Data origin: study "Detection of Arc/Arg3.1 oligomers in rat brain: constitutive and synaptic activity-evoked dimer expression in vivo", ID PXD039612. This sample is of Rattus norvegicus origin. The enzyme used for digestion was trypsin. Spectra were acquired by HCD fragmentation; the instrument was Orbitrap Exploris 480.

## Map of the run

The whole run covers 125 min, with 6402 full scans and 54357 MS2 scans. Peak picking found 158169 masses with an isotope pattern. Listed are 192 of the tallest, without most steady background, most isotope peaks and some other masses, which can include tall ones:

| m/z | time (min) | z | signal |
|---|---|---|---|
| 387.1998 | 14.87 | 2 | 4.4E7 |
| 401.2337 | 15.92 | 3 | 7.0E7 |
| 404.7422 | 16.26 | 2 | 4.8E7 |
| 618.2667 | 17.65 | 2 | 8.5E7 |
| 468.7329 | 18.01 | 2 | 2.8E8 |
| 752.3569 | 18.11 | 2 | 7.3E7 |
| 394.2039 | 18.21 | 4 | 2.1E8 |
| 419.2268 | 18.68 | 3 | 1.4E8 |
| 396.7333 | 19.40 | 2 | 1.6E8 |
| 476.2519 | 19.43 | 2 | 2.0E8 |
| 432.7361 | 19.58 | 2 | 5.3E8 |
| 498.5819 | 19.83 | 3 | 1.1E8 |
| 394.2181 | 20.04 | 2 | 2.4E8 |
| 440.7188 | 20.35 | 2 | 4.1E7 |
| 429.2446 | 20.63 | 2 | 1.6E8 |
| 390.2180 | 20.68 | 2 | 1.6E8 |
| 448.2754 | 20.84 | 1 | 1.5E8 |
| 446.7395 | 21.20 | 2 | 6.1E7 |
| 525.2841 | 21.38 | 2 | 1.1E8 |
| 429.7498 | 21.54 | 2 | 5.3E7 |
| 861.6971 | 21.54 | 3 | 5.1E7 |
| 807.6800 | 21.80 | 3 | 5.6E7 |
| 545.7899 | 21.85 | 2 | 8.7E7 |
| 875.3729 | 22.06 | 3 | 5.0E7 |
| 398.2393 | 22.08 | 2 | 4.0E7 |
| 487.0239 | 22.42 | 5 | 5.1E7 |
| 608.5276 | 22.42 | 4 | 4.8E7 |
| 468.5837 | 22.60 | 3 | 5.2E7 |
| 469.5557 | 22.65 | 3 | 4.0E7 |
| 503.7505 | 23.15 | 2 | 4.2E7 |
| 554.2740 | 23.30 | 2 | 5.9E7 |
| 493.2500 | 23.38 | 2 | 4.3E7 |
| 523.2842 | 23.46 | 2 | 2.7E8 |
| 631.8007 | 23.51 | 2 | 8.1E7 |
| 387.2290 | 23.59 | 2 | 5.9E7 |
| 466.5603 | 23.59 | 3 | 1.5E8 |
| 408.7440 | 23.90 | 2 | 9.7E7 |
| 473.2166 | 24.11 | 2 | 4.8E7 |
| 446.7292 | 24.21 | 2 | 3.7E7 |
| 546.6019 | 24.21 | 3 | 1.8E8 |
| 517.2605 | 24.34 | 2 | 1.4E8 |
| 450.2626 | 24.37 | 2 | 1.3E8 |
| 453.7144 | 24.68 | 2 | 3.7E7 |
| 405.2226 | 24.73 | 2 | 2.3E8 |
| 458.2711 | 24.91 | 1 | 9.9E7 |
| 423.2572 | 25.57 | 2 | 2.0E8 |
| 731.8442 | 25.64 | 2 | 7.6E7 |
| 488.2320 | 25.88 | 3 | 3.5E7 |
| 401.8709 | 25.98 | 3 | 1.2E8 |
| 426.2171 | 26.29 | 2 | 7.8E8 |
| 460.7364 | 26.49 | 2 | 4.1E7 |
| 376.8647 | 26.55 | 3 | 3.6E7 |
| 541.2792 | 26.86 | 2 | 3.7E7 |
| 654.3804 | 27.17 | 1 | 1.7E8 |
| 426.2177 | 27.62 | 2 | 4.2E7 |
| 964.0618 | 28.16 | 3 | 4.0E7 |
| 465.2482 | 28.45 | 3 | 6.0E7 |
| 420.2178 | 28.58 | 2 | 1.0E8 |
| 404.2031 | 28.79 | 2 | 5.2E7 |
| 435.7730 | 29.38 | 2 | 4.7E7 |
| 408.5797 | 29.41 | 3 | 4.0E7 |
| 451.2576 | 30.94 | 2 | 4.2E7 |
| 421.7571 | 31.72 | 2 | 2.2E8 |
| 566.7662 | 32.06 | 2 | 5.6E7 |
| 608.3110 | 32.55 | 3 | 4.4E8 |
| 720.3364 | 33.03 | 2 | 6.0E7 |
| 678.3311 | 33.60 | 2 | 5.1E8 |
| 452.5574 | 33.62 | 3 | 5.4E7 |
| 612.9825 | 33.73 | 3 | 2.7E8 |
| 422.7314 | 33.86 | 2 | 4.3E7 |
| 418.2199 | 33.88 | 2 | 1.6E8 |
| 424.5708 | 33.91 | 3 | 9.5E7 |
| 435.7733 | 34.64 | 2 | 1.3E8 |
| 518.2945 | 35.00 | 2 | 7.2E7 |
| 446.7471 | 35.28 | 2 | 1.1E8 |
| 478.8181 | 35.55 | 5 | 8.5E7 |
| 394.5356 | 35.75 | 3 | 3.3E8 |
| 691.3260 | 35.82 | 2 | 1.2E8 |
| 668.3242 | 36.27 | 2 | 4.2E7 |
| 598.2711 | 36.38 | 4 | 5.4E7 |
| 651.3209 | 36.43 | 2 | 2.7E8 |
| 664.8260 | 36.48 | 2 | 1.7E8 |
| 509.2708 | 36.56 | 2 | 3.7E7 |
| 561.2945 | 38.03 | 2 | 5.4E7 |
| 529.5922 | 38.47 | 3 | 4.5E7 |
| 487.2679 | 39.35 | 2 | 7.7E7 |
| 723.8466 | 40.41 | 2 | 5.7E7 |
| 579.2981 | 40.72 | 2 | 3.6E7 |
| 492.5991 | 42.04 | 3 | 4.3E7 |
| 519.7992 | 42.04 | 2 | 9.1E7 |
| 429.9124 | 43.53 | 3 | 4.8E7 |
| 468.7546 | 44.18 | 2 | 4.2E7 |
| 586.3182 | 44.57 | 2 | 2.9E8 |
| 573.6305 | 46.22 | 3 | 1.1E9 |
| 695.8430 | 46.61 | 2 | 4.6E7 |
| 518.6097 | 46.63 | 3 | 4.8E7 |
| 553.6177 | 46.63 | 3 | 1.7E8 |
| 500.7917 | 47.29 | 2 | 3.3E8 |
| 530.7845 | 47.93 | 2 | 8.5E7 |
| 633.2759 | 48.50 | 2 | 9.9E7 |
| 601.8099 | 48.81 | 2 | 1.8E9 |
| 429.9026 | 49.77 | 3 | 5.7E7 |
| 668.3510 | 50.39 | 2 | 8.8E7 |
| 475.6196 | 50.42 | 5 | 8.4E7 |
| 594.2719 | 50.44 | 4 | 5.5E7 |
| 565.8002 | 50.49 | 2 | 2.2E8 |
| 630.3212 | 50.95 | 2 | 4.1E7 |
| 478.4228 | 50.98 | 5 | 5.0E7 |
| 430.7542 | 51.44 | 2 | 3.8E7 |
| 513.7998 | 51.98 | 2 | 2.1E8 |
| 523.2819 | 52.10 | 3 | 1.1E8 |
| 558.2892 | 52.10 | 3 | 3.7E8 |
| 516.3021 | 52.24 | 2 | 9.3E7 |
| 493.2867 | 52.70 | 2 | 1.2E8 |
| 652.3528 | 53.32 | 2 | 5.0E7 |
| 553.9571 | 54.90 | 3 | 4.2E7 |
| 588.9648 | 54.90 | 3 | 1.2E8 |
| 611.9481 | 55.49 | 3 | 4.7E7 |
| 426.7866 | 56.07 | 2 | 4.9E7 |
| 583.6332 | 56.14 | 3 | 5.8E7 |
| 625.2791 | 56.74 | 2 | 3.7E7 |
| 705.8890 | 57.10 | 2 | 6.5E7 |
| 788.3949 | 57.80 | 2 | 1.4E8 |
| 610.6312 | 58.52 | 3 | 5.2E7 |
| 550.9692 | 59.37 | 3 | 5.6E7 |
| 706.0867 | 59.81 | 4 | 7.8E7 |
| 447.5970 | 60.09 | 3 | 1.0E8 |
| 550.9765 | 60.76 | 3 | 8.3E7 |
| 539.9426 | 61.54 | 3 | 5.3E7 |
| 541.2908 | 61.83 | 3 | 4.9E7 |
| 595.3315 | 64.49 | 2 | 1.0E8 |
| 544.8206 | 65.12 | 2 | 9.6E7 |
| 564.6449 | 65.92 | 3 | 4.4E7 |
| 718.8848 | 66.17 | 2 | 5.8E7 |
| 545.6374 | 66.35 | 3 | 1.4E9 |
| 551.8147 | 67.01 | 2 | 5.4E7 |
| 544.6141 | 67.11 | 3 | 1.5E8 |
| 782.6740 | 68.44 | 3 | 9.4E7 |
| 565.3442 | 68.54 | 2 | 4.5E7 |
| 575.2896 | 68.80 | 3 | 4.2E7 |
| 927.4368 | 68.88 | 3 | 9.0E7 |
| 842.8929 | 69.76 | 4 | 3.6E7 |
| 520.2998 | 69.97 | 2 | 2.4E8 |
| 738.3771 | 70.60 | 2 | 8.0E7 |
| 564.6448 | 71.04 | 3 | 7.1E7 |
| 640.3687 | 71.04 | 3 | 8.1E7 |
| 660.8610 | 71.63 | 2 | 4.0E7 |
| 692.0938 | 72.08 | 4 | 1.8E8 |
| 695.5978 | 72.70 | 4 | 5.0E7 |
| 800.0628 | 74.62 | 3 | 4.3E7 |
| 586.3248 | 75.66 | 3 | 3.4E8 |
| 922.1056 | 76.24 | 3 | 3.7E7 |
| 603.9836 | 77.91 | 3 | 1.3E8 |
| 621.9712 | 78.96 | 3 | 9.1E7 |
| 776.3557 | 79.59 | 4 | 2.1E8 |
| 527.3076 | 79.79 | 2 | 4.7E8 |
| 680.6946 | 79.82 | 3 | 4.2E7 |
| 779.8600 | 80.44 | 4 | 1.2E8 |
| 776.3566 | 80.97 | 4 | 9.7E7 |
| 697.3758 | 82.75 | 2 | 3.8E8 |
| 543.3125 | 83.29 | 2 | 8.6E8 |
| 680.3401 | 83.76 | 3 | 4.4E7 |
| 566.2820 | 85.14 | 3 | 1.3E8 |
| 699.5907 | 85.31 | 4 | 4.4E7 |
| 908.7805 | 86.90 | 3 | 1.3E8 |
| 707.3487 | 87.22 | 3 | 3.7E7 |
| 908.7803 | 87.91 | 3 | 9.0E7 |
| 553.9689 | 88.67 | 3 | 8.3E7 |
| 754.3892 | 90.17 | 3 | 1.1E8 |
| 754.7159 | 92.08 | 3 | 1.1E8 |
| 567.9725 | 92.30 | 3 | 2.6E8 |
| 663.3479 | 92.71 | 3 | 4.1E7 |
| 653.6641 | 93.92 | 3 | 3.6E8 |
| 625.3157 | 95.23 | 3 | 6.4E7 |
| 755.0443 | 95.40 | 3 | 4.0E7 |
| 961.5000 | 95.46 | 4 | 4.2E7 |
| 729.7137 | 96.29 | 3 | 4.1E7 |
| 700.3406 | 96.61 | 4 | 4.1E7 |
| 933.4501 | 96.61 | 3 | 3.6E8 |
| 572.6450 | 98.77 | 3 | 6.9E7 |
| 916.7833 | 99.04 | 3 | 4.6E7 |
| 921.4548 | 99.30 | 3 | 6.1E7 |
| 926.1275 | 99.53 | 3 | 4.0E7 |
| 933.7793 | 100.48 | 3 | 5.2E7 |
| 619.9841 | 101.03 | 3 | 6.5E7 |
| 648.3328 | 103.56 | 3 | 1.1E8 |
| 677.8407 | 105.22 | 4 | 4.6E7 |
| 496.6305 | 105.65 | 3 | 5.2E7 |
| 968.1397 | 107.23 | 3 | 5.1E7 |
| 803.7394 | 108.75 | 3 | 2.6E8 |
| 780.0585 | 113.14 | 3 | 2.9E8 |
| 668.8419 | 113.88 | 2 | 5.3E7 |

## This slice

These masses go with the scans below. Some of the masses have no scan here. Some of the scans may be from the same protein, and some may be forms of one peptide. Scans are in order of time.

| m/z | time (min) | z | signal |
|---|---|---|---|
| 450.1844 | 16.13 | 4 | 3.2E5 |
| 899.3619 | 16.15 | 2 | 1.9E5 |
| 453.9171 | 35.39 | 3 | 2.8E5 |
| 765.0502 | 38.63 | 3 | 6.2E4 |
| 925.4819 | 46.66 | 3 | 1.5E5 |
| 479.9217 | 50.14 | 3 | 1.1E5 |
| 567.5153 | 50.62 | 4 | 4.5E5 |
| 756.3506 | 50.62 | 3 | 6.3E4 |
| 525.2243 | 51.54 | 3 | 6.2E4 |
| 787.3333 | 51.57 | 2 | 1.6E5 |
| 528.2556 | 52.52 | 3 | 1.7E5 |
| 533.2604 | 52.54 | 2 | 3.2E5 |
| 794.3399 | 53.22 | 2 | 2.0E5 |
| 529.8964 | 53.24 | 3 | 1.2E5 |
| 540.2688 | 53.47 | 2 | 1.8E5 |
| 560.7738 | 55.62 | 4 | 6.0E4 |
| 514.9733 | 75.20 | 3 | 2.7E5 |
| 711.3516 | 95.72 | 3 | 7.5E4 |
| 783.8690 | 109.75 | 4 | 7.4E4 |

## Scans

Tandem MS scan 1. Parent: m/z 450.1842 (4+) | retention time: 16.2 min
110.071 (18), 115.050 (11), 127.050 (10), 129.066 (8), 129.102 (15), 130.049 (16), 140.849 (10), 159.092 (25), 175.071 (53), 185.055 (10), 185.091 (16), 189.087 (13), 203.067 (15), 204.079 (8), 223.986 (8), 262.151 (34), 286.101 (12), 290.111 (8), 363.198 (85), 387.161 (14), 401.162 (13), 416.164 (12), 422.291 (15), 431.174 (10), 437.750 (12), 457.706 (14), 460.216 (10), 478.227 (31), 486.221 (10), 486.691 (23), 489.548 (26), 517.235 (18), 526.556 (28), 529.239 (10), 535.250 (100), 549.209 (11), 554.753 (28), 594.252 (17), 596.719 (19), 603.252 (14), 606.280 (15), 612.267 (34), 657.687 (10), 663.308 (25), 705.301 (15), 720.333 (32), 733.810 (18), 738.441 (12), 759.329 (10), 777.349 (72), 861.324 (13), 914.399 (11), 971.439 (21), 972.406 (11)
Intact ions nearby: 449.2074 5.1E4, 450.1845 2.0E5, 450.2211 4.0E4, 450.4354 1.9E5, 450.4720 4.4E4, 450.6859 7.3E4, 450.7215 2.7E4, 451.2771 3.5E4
Likeliest peptide: DSEGWDHGHGGGAGDTSR, probability 99%
From: Rabphilin-3A (Rph3a, P47709)
What each peak is: 262.151 y2; 363.198 y3; 478.227 y4; 535.250 y5; 606.280 y6; 663.308 y7; 720.333 y8; 777.349 y9; 914.399 y10; 457.706 y10^2; 971.439 y11; 486.221 y11^2; 554.753 y12^2; 612.267 y13^2; 705.301 y14^2; 733.810 y15^2; 489.548 y15^3; 203.067 b2; 596.719 b12^2; 460.216 y4-18; 517.235 y5-18; 759.329 y9-18; 603.252 y13-18^2; 185.055 b2-18; 175.071 a2; 115.050 int. GG; 129.066 int. GA; 189.087 int. TS; 110.071 immonium H; 159.092 immonium W

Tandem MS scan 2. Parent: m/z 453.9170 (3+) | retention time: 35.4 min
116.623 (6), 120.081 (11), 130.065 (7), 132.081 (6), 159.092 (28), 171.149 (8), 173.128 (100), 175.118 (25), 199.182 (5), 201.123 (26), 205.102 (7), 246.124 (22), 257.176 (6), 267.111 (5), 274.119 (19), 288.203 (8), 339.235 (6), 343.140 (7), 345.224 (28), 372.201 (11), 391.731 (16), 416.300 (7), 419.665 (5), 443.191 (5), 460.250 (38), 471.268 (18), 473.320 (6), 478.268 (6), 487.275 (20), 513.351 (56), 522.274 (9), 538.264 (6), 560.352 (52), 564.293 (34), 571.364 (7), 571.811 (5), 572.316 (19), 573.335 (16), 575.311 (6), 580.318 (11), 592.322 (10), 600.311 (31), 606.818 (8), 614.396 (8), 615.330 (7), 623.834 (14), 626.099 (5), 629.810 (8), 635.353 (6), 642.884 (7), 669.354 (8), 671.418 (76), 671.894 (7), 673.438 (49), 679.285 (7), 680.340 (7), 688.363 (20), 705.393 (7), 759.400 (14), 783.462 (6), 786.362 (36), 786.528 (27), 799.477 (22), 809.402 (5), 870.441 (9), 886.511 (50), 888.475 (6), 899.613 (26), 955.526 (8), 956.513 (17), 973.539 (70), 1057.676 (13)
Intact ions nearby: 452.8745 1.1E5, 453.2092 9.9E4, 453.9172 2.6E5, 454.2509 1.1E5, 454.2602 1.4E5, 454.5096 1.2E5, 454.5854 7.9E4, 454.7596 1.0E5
Likeliest peptide: LSWSSQGTPLKR, probability 99%
From: Ubiquitin carboxyl-terminal hydrolase 30 (Usp30, D3ZPG5)
What each peak is: 175.118 y1; 416.300 y3; 513.351 y4; 257.176 y4^2; 614.396 y5; 671.418 y6; 799.477 y7; 886.511 y8; 973.539 y9; 487.275 y9^2; 580.318 y10^2; 623.834 y11^2; 201.123 b2; 391.731 y7-17^2; 955.526 y9-18; 956.513 y9-17; 478.268 y9-18^2; 571.811 y10-17^2; 173.128 a2; 246.124 int. SW-28; 274.119 int. SW; 159.092 immonium W

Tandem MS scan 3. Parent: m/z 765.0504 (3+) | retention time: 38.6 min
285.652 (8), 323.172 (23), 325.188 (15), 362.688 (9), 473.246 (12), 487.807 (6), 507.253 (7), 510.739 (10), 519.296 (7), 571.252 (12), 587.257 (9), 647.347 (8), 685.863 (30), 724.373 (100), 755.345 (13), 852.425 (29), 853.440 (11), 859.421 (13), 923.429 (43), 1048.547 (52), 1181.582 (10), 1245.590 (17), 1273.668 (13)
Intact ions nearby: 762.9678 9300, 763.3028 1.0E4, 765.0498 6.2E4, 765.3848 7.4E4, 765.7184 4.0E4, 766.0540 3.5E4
Likeliest peptide: PAPASM[Oxidation]PSPAPPQPVQPGPPGGSR, probability 85%
From: Rabphilin-3A (Rph3a, P47709)
What each peak is: 473.246 y5; 285.652 y6^2; 724.373 y8; 362.688 y8^2; 852.425 y9; 1048.547 y11; 1273.668 y13; 685.863 y14^2; 571.252 b6; 755.345 b8; 923.429 b10; 1245.590 b13; 853.440 y18-17^2; 507.253 b6-64; 323.172 int. PPQ; 325.188 int. QPV; 647.347 int. PPQPVQ

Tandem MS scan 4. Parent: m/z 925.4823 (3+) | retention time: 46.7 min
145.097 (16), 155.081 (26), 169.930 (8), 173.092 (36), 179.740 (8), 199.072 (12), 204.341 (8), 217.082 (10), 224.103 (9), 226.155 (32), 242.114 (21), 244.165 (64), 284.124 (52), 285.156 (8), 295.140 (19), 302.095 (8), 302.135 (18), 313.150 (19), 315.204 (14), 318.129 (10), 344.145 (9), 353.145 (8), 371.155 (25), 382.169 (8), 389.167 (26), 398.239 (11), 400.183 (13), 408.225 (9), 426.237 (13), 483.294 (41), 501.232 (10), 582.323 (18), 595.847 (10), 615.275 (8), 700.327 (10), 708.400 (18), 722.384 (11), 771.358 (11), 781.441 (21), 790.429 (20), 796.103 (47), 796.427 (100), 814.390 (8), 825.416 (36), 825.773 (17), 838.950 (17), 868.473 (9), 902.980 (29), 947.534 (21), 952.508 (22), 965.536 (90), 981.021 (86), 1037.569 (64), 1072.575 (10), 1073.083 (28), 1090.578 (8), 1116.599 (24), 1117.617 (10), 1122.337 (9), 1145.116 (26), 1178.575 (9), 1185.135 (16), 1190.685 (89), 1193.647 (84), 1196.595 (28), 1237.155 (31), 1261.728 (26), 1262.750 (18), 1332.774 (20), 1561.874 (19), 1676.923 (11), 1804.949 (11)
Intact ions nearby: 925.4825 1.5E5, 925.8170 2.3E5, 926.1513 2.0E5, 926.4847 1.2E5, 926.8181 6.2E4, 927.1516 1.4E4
Likeliest peptide: ATESPGSALGVQDTQAAPKPGLSQPAAPK, probability 99%
From: Ubiquitin carboxyl-terminal hydrolase 30 (Usp30, D3ZPG5)
What each peak is: 244.165 y2; 315.204 y3; 483.294 y5; 868.473 y9; 965.536 y10; 1190.685 y12; 595.847 y12^2; 1261.728 y13; 1332.774 y14; 1561.874 y16; 781.441 y16^2; 1676.923 y17; 838.950 y17^2; 1804.949 y18; 902.980 y18^2; 952.508 y19^2; 981.021 y20^2; 1037.569 y21^2; 1073.083 y22^2; 1116.599 y23^2; 1145.116 y24^2; 1193.647 y25^2; 1237.155 y26^2; 173.092 b2; 302.135 b3; 389.167 b4; 814.390 b9; 226.155 y2-18; 426.237 y9-17^2; 947.534 y10-18; 1185.135 y25-17^2; 155.081 b2-18; 284.124 b3-18; 371.155 b4-18; 145.097 a2; 199.072 int. ES-18; 217.082 int. ES; 224.103 int. SPG-18; 242.114 int. SPG; 285.156 int. GVQ; 295.140 int. SQP-18; 313.150 int. SQP; 318.129 int. TES; 398.239 int. LGVQ; 400.183 int. GVQD

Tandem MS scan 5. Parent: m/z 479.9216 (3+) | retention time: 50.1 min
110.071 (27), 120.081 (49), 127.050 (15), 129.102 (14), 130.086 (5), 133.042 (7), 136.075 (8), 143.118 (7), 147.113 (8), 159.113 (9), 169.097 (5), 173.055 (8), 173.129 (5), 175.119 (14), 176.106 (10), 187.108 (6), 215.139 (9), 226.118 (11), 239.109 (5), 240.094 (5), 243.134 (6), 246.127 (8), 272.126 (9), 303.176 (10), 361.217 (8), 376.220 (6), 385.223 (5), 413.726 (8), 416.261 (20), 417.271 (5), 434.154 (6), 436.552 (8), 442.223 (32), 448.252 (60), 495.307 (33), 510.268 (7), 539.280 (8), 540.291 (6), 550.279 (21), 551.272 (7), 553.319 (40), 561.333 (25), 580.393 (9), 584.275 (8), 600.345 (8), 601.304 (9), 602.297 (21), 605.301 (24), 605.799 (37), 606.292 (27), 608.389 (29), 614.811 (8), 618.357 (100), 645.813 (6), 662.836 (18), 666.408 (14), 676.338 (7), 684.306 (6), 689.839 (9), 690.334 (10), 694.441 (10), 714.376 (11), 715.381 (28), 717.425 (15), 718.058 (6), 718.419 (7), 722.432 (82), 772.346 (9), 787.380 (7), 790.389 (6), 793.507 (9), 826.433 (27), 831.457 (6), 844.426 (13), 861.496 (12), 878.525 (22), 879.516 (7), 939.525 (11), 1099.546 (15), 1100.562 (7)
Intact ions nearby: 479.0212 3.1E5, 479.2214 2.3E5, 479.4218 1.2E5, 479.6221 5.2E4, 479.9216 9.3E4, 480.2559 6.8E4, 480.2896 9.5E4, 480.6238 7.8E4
Likeliest peptide: LPQC[Carbamidomethyl]LC[Carbamidomethyl]IHLQR, probability 99%
From: Ubiquitin carboxyl-terminal hydrolase 30 (Usp30, D3ZPG5)
What each peak is: 175.119 y1; 303.176 y2; 416.261 y3; 553.319 y4; 666.408 y5; 826.433 y6; 413.726 y6^2; 939.525 y7; 1099.546 y8; 550.279 y8^2; 662.836 y10^2; 442.223 y10^3; 772.346 b6; 605.799 y9-17^2; 434.154 int. C[Carbamidomethyl]LC[Carbamidomethyl]; 110.071 immonium H; 133.042 immonium C(cam)
Apparently also in the isolation window: GDVFTC[Carbamidomethyl]SVM[Oxidation]HEALHNHYTQK, 5+, precursor 478.82. Ions: 147.113 y1; 173.055 b2; 272.126 b3; 376.220 y3; 539.280 y4; 676.338 y5; 790.389 y6

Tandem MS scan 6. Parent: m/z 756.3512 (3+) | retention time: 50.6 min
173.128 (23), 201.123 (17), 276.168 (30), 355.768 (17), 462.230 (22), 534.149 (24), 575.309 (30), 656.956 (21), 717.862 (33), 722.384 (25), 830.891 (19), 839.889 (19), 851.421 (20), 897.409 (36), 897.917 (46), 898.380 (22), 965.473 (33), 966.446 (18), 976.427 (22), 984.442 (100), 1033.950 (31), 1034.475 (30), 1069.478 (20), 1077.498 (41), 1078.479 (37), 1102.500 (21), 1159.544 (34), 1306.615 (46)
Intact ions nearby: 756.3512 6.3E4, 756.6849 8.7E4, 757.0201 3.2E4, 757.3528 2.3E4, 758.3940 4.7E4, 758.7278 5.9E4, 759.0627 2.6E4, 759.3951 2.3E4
Likeliest peptide: ISVC[Propionamide]DEDKFGHNEFIGETR, probability 90%
From: Rabphilin-3A (Rph3a, P47709)
What each peak is: 276.168 y2; 462.230 y4; 575.309 y5; 722.384 y6; 851.421 y7; 965.473 y8; 1159.544 y10; 1306.615 y11; 717.862 y12^2; 839.889 y14^2; 897.409 y15^2; 984.442 y16^2; 1033.950 y17^2; 1077.498 y18^2; 201.123 b2; 830.891 y14-18^2; 173.128 a2; 534.149 int. C[Propionamide]DED; 897.917 y15^2 isotope

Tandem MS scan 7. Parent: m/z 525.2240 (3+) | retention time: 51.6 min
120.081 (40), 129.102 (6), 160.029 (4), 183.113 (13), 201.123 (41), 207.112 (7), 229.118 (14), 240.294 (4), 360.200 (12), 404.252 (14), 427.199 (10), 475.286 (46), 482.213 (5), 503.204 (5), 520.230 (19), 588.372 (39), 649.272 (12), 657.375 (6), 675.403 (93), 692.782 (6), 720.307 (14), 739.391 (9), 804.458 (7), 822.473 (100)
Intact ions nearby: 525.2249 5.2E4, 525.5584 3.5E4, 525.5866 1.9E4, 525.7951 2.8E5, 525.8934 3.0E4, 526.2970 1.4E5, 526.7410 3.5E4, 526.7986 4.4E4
Likeliest peptide: FTFEEAEAEC[Carbamidomethyl]ANR, probability 90%
From: Versican core protein (Fragments) (Vcan, Q9ERB4)
What each peak is: 360.200 y3; 520.230 y4; 649.272 y5; 720.307 y6; 503.204 y4-17; 120.081 immonium F
Apparently also in the isolation window: EVFSIAGTVK, 2+, precursor 525.79. Ions: 229.118 b2; 404.252 y4; 475.286 y5; 588.372 y6; 675.403 y7; 822.473 y8

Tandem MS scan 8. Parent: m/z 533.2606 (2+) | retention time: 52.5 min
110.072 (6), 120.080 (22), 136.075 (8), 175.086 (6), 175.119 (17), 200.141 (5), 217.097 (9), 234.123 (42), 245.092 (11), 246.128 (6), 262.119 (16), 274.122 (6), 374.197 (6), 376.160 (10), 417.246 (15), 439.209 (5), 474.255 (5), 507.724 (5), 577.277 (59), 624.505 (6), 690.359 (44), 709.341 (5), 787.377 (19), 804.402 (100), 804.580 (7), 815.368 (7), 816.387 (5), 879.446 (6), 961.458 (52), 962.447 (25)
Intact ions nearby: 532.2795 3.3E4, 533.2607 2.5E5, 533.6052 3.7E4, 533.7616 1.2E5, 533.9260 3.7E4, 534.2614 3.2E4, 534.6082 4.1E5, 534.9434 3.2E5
Likeliest peptide: NFNIC[Carbamidomethyl]LER, probability 99%
From: Rabphilin-3A (Rph3a, P47709)
What each peak is: 175.119 y1; 417.246 y3; 577.277 y4; 690.359 y5; 804.402 y6; 262.119 b2; 376.160 b3; 787.377 y6-17; 245.092 b2-17; 234.123 a2; 246.128 int. IC[Carbamidomethyl]-28; 274.122 int. IC[Carbamidomethyl]; 120.080 immonium F

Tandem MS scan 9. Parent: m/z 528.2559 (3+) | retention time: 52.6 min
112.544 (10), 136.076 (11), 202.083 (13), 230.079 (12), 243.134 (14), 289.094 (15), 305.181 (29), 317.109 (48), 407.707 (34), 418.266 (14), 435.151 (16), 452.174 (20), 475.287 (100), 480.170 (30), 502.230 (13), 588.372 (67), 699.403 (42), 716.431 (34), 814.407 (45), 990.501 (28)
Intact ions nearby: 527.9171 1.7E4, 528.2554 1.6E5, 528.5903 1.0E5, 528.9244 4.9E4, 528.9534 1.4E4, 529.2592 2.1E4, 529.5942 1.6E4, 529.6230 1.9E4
Likeliest peptide: SNDYIGGC[Carbamidomethyl]QLGISAK, probability 99%
From: Rabphilin-3A (Rph3a, P47709)
What each peak is: 305.181 y3; 418.266 y4; 475.287 y5; 588.372 y6; 716.431 y7; 990.501 y10; 202.083 b2; 317.109 b3; 480.170 b4; 699.403 y7-17; 452.174 a4; 230.079 int. ND; 289.094 int. C[Carbamidomethyl]Q; 136.076 immonium Y

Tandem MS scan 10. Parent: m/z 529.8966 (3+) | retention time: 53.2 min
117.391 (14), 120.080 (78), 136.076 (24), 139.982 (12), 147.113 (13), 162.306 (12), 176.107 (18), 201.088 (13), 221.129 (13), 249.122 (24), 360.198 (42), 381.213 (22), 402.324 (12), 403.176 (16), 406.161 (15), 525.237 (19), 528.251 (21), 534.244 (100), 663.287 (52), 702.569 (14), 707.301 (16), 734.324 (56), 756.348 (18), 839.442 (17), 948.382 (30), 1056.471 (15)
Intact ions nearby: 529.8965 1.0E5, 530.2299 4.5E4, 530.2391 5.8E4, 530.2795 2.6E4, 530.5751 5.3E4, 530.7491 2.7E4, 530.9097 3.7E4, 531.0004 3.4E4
Compared with scan 7, the neutral mass is about 14.02 Da heavier. The peaks in common include scan 7's y3. Shifted by that mass: that scan's y4 to 534.244, y5 to 663.287, y6 to 734.324.
Likeliest peptide: FTFEEAEAEC[Propionamide]ANR, probability 70%
From: Versican core protein (Fragments) (Vcan, Q9ERB4), if the peptide is right
What each peak is: 360.198 y3; 534.244 y4; 663.287 y5; 734.324 y6; 249.122 b2; 525.237 b4; 707.301 b6-18; 221.129 a2; 201.088 int. EA; 406.161 int. FEE; 120.080 immonium F

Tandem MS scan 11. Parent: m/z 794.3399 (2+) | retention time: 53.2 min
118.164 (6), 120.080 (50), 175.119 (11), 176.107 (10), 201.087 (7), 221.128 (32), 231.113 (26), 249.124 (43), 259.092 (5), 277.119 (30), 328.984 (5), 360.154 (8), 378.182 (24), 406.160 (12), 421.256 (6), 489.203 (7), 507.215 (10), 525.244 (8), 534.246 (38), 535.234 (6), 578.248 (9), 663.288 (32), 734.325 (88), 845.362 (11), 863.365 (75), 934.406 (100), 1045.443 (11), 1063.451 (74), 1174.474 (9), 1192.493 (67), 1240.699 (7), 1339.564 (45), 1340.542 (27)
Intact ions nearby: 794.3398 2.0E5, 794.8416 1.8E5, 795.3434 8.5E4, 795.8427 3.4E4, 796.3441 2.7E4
Compared with scan 7, the neutral mass is about 14.02 Da heavier. Moved by the same mass: scan 7's y4 to 534.246, y5 to 663.288, y6 to 734.325.
Likeliest peptide: FTFEEAEAEC[Propionamide]ANR, probability 70%
From: Versican core protein (Fragments) (Vcan, Q9ERB4), if the peptide is right
What each peak is: 175.119 y1; 534.246 y4; 663.288 y5; 734.325 y6; 863.365 y7; 934.406 y8; 1063.451 y9; 1192.493 y10; 1339.564 y11; 249.124 b2; 845.362 y7-18; 1045.443 y9-18; 1174.474 y10-18; 231.113 b2-18; 378.182 b3-18; 221.128 a2; 201.087 int. EA; 259.092 int. EE; 277.119 int. FE; 406.160 int. FEE; 120.080 immonium F

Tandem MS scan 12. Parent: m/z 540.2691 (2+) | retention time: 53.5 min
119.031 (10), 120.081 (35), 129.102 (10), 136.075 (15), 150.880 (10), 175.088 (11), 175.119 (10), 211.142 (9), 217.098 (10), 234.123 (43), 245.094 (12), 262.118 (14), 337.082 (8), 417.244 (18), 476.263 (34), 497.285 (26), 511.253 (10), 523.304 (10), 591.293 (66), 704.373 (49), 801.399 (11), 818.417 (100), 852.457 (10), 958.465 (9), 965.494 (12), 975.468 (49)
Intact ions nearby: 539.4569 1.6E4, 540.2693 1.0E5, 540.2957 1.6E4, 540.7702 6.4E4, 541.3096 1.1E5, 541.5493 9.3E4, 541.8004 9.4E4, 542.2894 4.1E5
Against scan 8, this peptide measures about 14.02 Da heavier. Recurring here: that scan's b2, y1 and y3. Shifted by that mass: scan 8's y4 to 591.293, y5 to 704.373, y6 to 818.417.
Likeliest peptide: NFNIC[Propionamide]LER, probability 90%
From: Rabphilin-3A (Rph3a, P47709)
What each peak is: 175.119 y1; 417.244 y3; 591.293 y4; 704.373 y5; 818.417 y6; 965.494 y7; 262.118 b2; 801.399 y6-17; 245.094 b2-17; 234.123 a2; 120.081 immonium F

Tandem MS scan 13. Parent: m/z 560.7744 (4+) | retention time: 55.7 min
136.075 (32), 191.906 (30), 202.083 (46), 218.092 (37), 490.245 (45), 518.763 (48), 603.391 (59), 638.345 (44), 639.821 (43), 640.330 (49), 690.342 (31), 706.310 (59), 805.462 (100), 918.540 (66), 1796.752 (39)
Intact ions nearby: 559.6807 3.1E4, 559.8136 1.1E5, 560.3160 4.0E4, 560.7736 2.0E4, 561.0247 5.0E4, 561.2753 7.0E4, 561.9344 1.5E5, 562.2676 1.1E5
Likeliest peptide: VTHLFDVHSLEQQSEM[Oxidation]APR, probability 60%
From: Ubiquitin carboxyl-terminal hydrolase 30 (Usp30, D3ZPG5), if the peptide is right
What each peak is: 490.245 y4; 706.310 y6; 518.763 b9^2; 639.821 b11^2

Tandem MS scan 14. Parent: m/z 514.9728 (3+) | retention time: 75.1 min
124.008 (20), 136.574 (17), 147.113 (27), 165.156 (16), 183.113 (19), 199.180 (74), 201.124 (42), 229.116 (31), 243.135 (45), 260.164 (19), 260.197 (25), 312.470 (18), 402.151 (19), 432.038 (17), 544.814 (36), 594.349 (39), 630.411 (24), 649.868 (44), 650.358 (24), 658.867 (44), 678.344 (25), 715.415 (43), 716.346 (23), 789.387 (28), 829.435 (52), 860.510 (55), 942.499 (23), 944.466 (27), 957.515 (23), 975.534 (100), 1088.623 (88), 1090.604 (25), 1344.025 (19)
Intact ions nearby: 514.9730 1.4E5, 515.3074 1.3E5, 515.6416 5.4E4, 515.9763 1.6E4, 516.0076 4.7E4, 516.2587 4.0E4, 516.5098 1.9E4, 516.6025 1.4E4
Likeliest peptide: LLEVLDTEKELLK, probability 99%
From: Coiled-coil domain-containing protein 91 (Ccdc91, Q6AY97)
What each peak is: 147.113 y1; 260.197 y2; 630.411 y5; 860.510 y7; 975.534 y8; 1088.623 y9; 544.814 y9^2; 594.349 y10^2; 658.867 y11^2; 715.415 y12^2; 957.515 y8-18; 649.868 y11-18^2; 650.358 y11-17^2; 199.180 a2; 243.135 int. LE

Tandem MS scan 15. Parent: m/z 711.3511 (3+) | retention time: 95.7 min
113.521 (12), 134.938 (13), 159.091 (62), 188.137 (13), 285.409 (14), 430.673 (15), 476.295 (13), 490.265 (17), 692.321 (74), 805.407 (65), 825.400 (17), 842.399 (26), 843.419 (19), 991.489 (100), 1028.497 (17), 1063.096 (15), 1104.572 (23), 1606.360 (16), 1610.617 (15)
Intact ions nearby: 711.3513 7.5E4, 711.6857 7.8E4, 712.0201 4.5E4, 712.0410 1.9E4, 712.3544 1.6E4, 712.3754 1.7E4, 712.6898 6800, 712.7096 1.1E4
Likeliest peptide: NPLSTSNQWLWISDDTVR, probability 90%
From: Ubiquitin carboxyl-terminal hydrolase 30 (Usp30, D3ZPG5)
What each peak is: 490.265 y4; 692.321 y6; 805.407 y7; 991.489 y8; 1104.572 y9; 842.399 b8; 1028.497 b9; 159.091 immonium W

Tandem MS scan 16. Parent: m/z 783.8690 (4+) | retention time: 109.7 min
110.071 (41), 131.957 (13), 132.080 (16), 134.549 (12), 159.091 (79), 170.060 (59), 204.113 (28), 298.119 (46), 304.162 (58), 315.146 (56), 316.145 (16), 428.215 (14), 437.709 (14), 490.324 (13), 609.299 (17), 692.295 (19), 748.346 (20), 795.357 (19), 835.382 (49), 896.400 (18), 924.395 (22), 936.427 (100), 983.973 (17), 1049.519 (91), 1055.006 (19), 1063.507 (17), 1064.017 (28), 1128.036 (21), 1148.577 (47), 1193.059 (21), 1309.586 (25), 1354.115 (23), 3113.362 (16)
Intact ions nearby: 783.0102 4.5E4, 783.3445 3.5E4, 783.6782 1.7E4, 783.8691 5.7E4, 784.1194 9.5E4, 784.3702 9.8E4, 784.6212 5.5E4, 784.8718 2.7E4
Likeliest peptide: WQISSFEEQDAHELFHVITSSLEDER, probability 90%
From: Ubiquitin carboxyl-terminal hydrolase 30 (Usp30, D3ZPG5)
What each peak is: 304.162 y2; 748.346 y6; 835.382 y7; 936.427 y8; 1049.519 y9; 1148.577 y10; 1063.507 y18^2; 1128.036 y19^2; 795.357 y20^3; 1309.586 y22^2; 315.146 b2; 1193.059 b20^2; 1055.006 y18-17^2; 298.119 b2-17; 110.071 immonium H; 159.091 immonium W; 1064.017 y18^2 isotope

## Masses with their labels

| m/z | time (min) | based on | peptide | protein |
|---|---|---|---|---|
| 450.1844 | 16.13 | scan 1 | DSEGWDHGHGGGAGDTSR | Rph3a |
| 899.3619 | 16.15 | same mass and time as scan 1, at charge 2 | DSEGWDHGHGGGAGDTSR | Rph3a |
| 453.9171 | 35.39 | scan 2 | LSWSSQGTPLKR | Usp30 |
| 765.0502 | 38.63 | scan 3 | PAPASM[Oxidation]PSPAPPQPVQPGPPGGSR | Rph3a |
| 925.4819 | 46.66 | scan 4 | ATESPGSALGVQDTQAAPKPGLSQPAAPK | Usp30 |
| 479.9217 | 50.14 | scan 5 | LPQC[Carbamidomethyl]LC[Carbamidomethyl]IHLQR | Usp30 |
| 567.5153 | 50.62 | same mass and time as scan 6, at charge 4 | ISVC[Propionamide]DEDKFGHNEFIGETR | Rph3a |
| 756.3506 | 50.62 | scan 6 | ISVC[Propionamide]DEDKFGHNEFIGETR | Rph3a |
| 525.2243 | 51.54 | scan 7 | FTFEEAEAEC[Carbamidomethyl]ANR | Vcan |
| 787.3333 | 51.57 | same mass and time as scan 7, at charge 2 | FTFEEAEAEC[Carbamidomethyl]ANR | Vcan |
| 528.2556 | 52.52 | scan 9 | SNDYIGGC[Carbamidomethyl]QLGISAK | Rph3a |
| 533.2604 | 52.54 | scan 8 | NFNIC[Carbamidomethyl]LER | Rph3a |
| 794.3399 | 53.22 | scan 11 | FTFEEAEAEC[Propionamide]ANR (uncertain) | Vcan, if the peptide is right |
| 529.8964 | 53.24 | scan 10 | FTFEEAEAEC[Propionamide]ANR (uncertain) | Vcan, if the peptide is right |
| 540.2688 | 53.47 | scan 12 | NFNIC[Propionamide]LER | Rph3a |
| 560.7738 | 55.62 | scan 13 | VTHLFDVHSLEQQSEM[Oxidation]APR (uncertain) | Usp30, if the peptide is right |
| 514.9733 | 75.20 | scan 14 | LLEVLDTEKELLK | Ccdc91 |
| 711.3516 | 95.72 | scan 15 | NPLSTSNQWLWISDDTVR | Usp30 |
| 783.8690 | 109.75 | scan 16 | WQISSFEEQDAHELFHVITSSLEDER | Usp30 |

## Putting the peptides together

- Scans 1, 3, 6, 8, 9 and 12: 5 peptides of Rabphilin-3A (Rph3a, P47709). These scans cover residues 244-261, 280-303, 470-488, 501-508 and 637-651 of its 684 residues.
- Scans 2, 4, 5, 15 and 16: 5 peptides of Ubiquitin carboxyl-terminal hydrolase 30 (Usp30, D3ZPG5). These scans cover residues 152-177, 317-339, 370-398 and 465-482 of its 517 residues. Scan 13 may belong here too.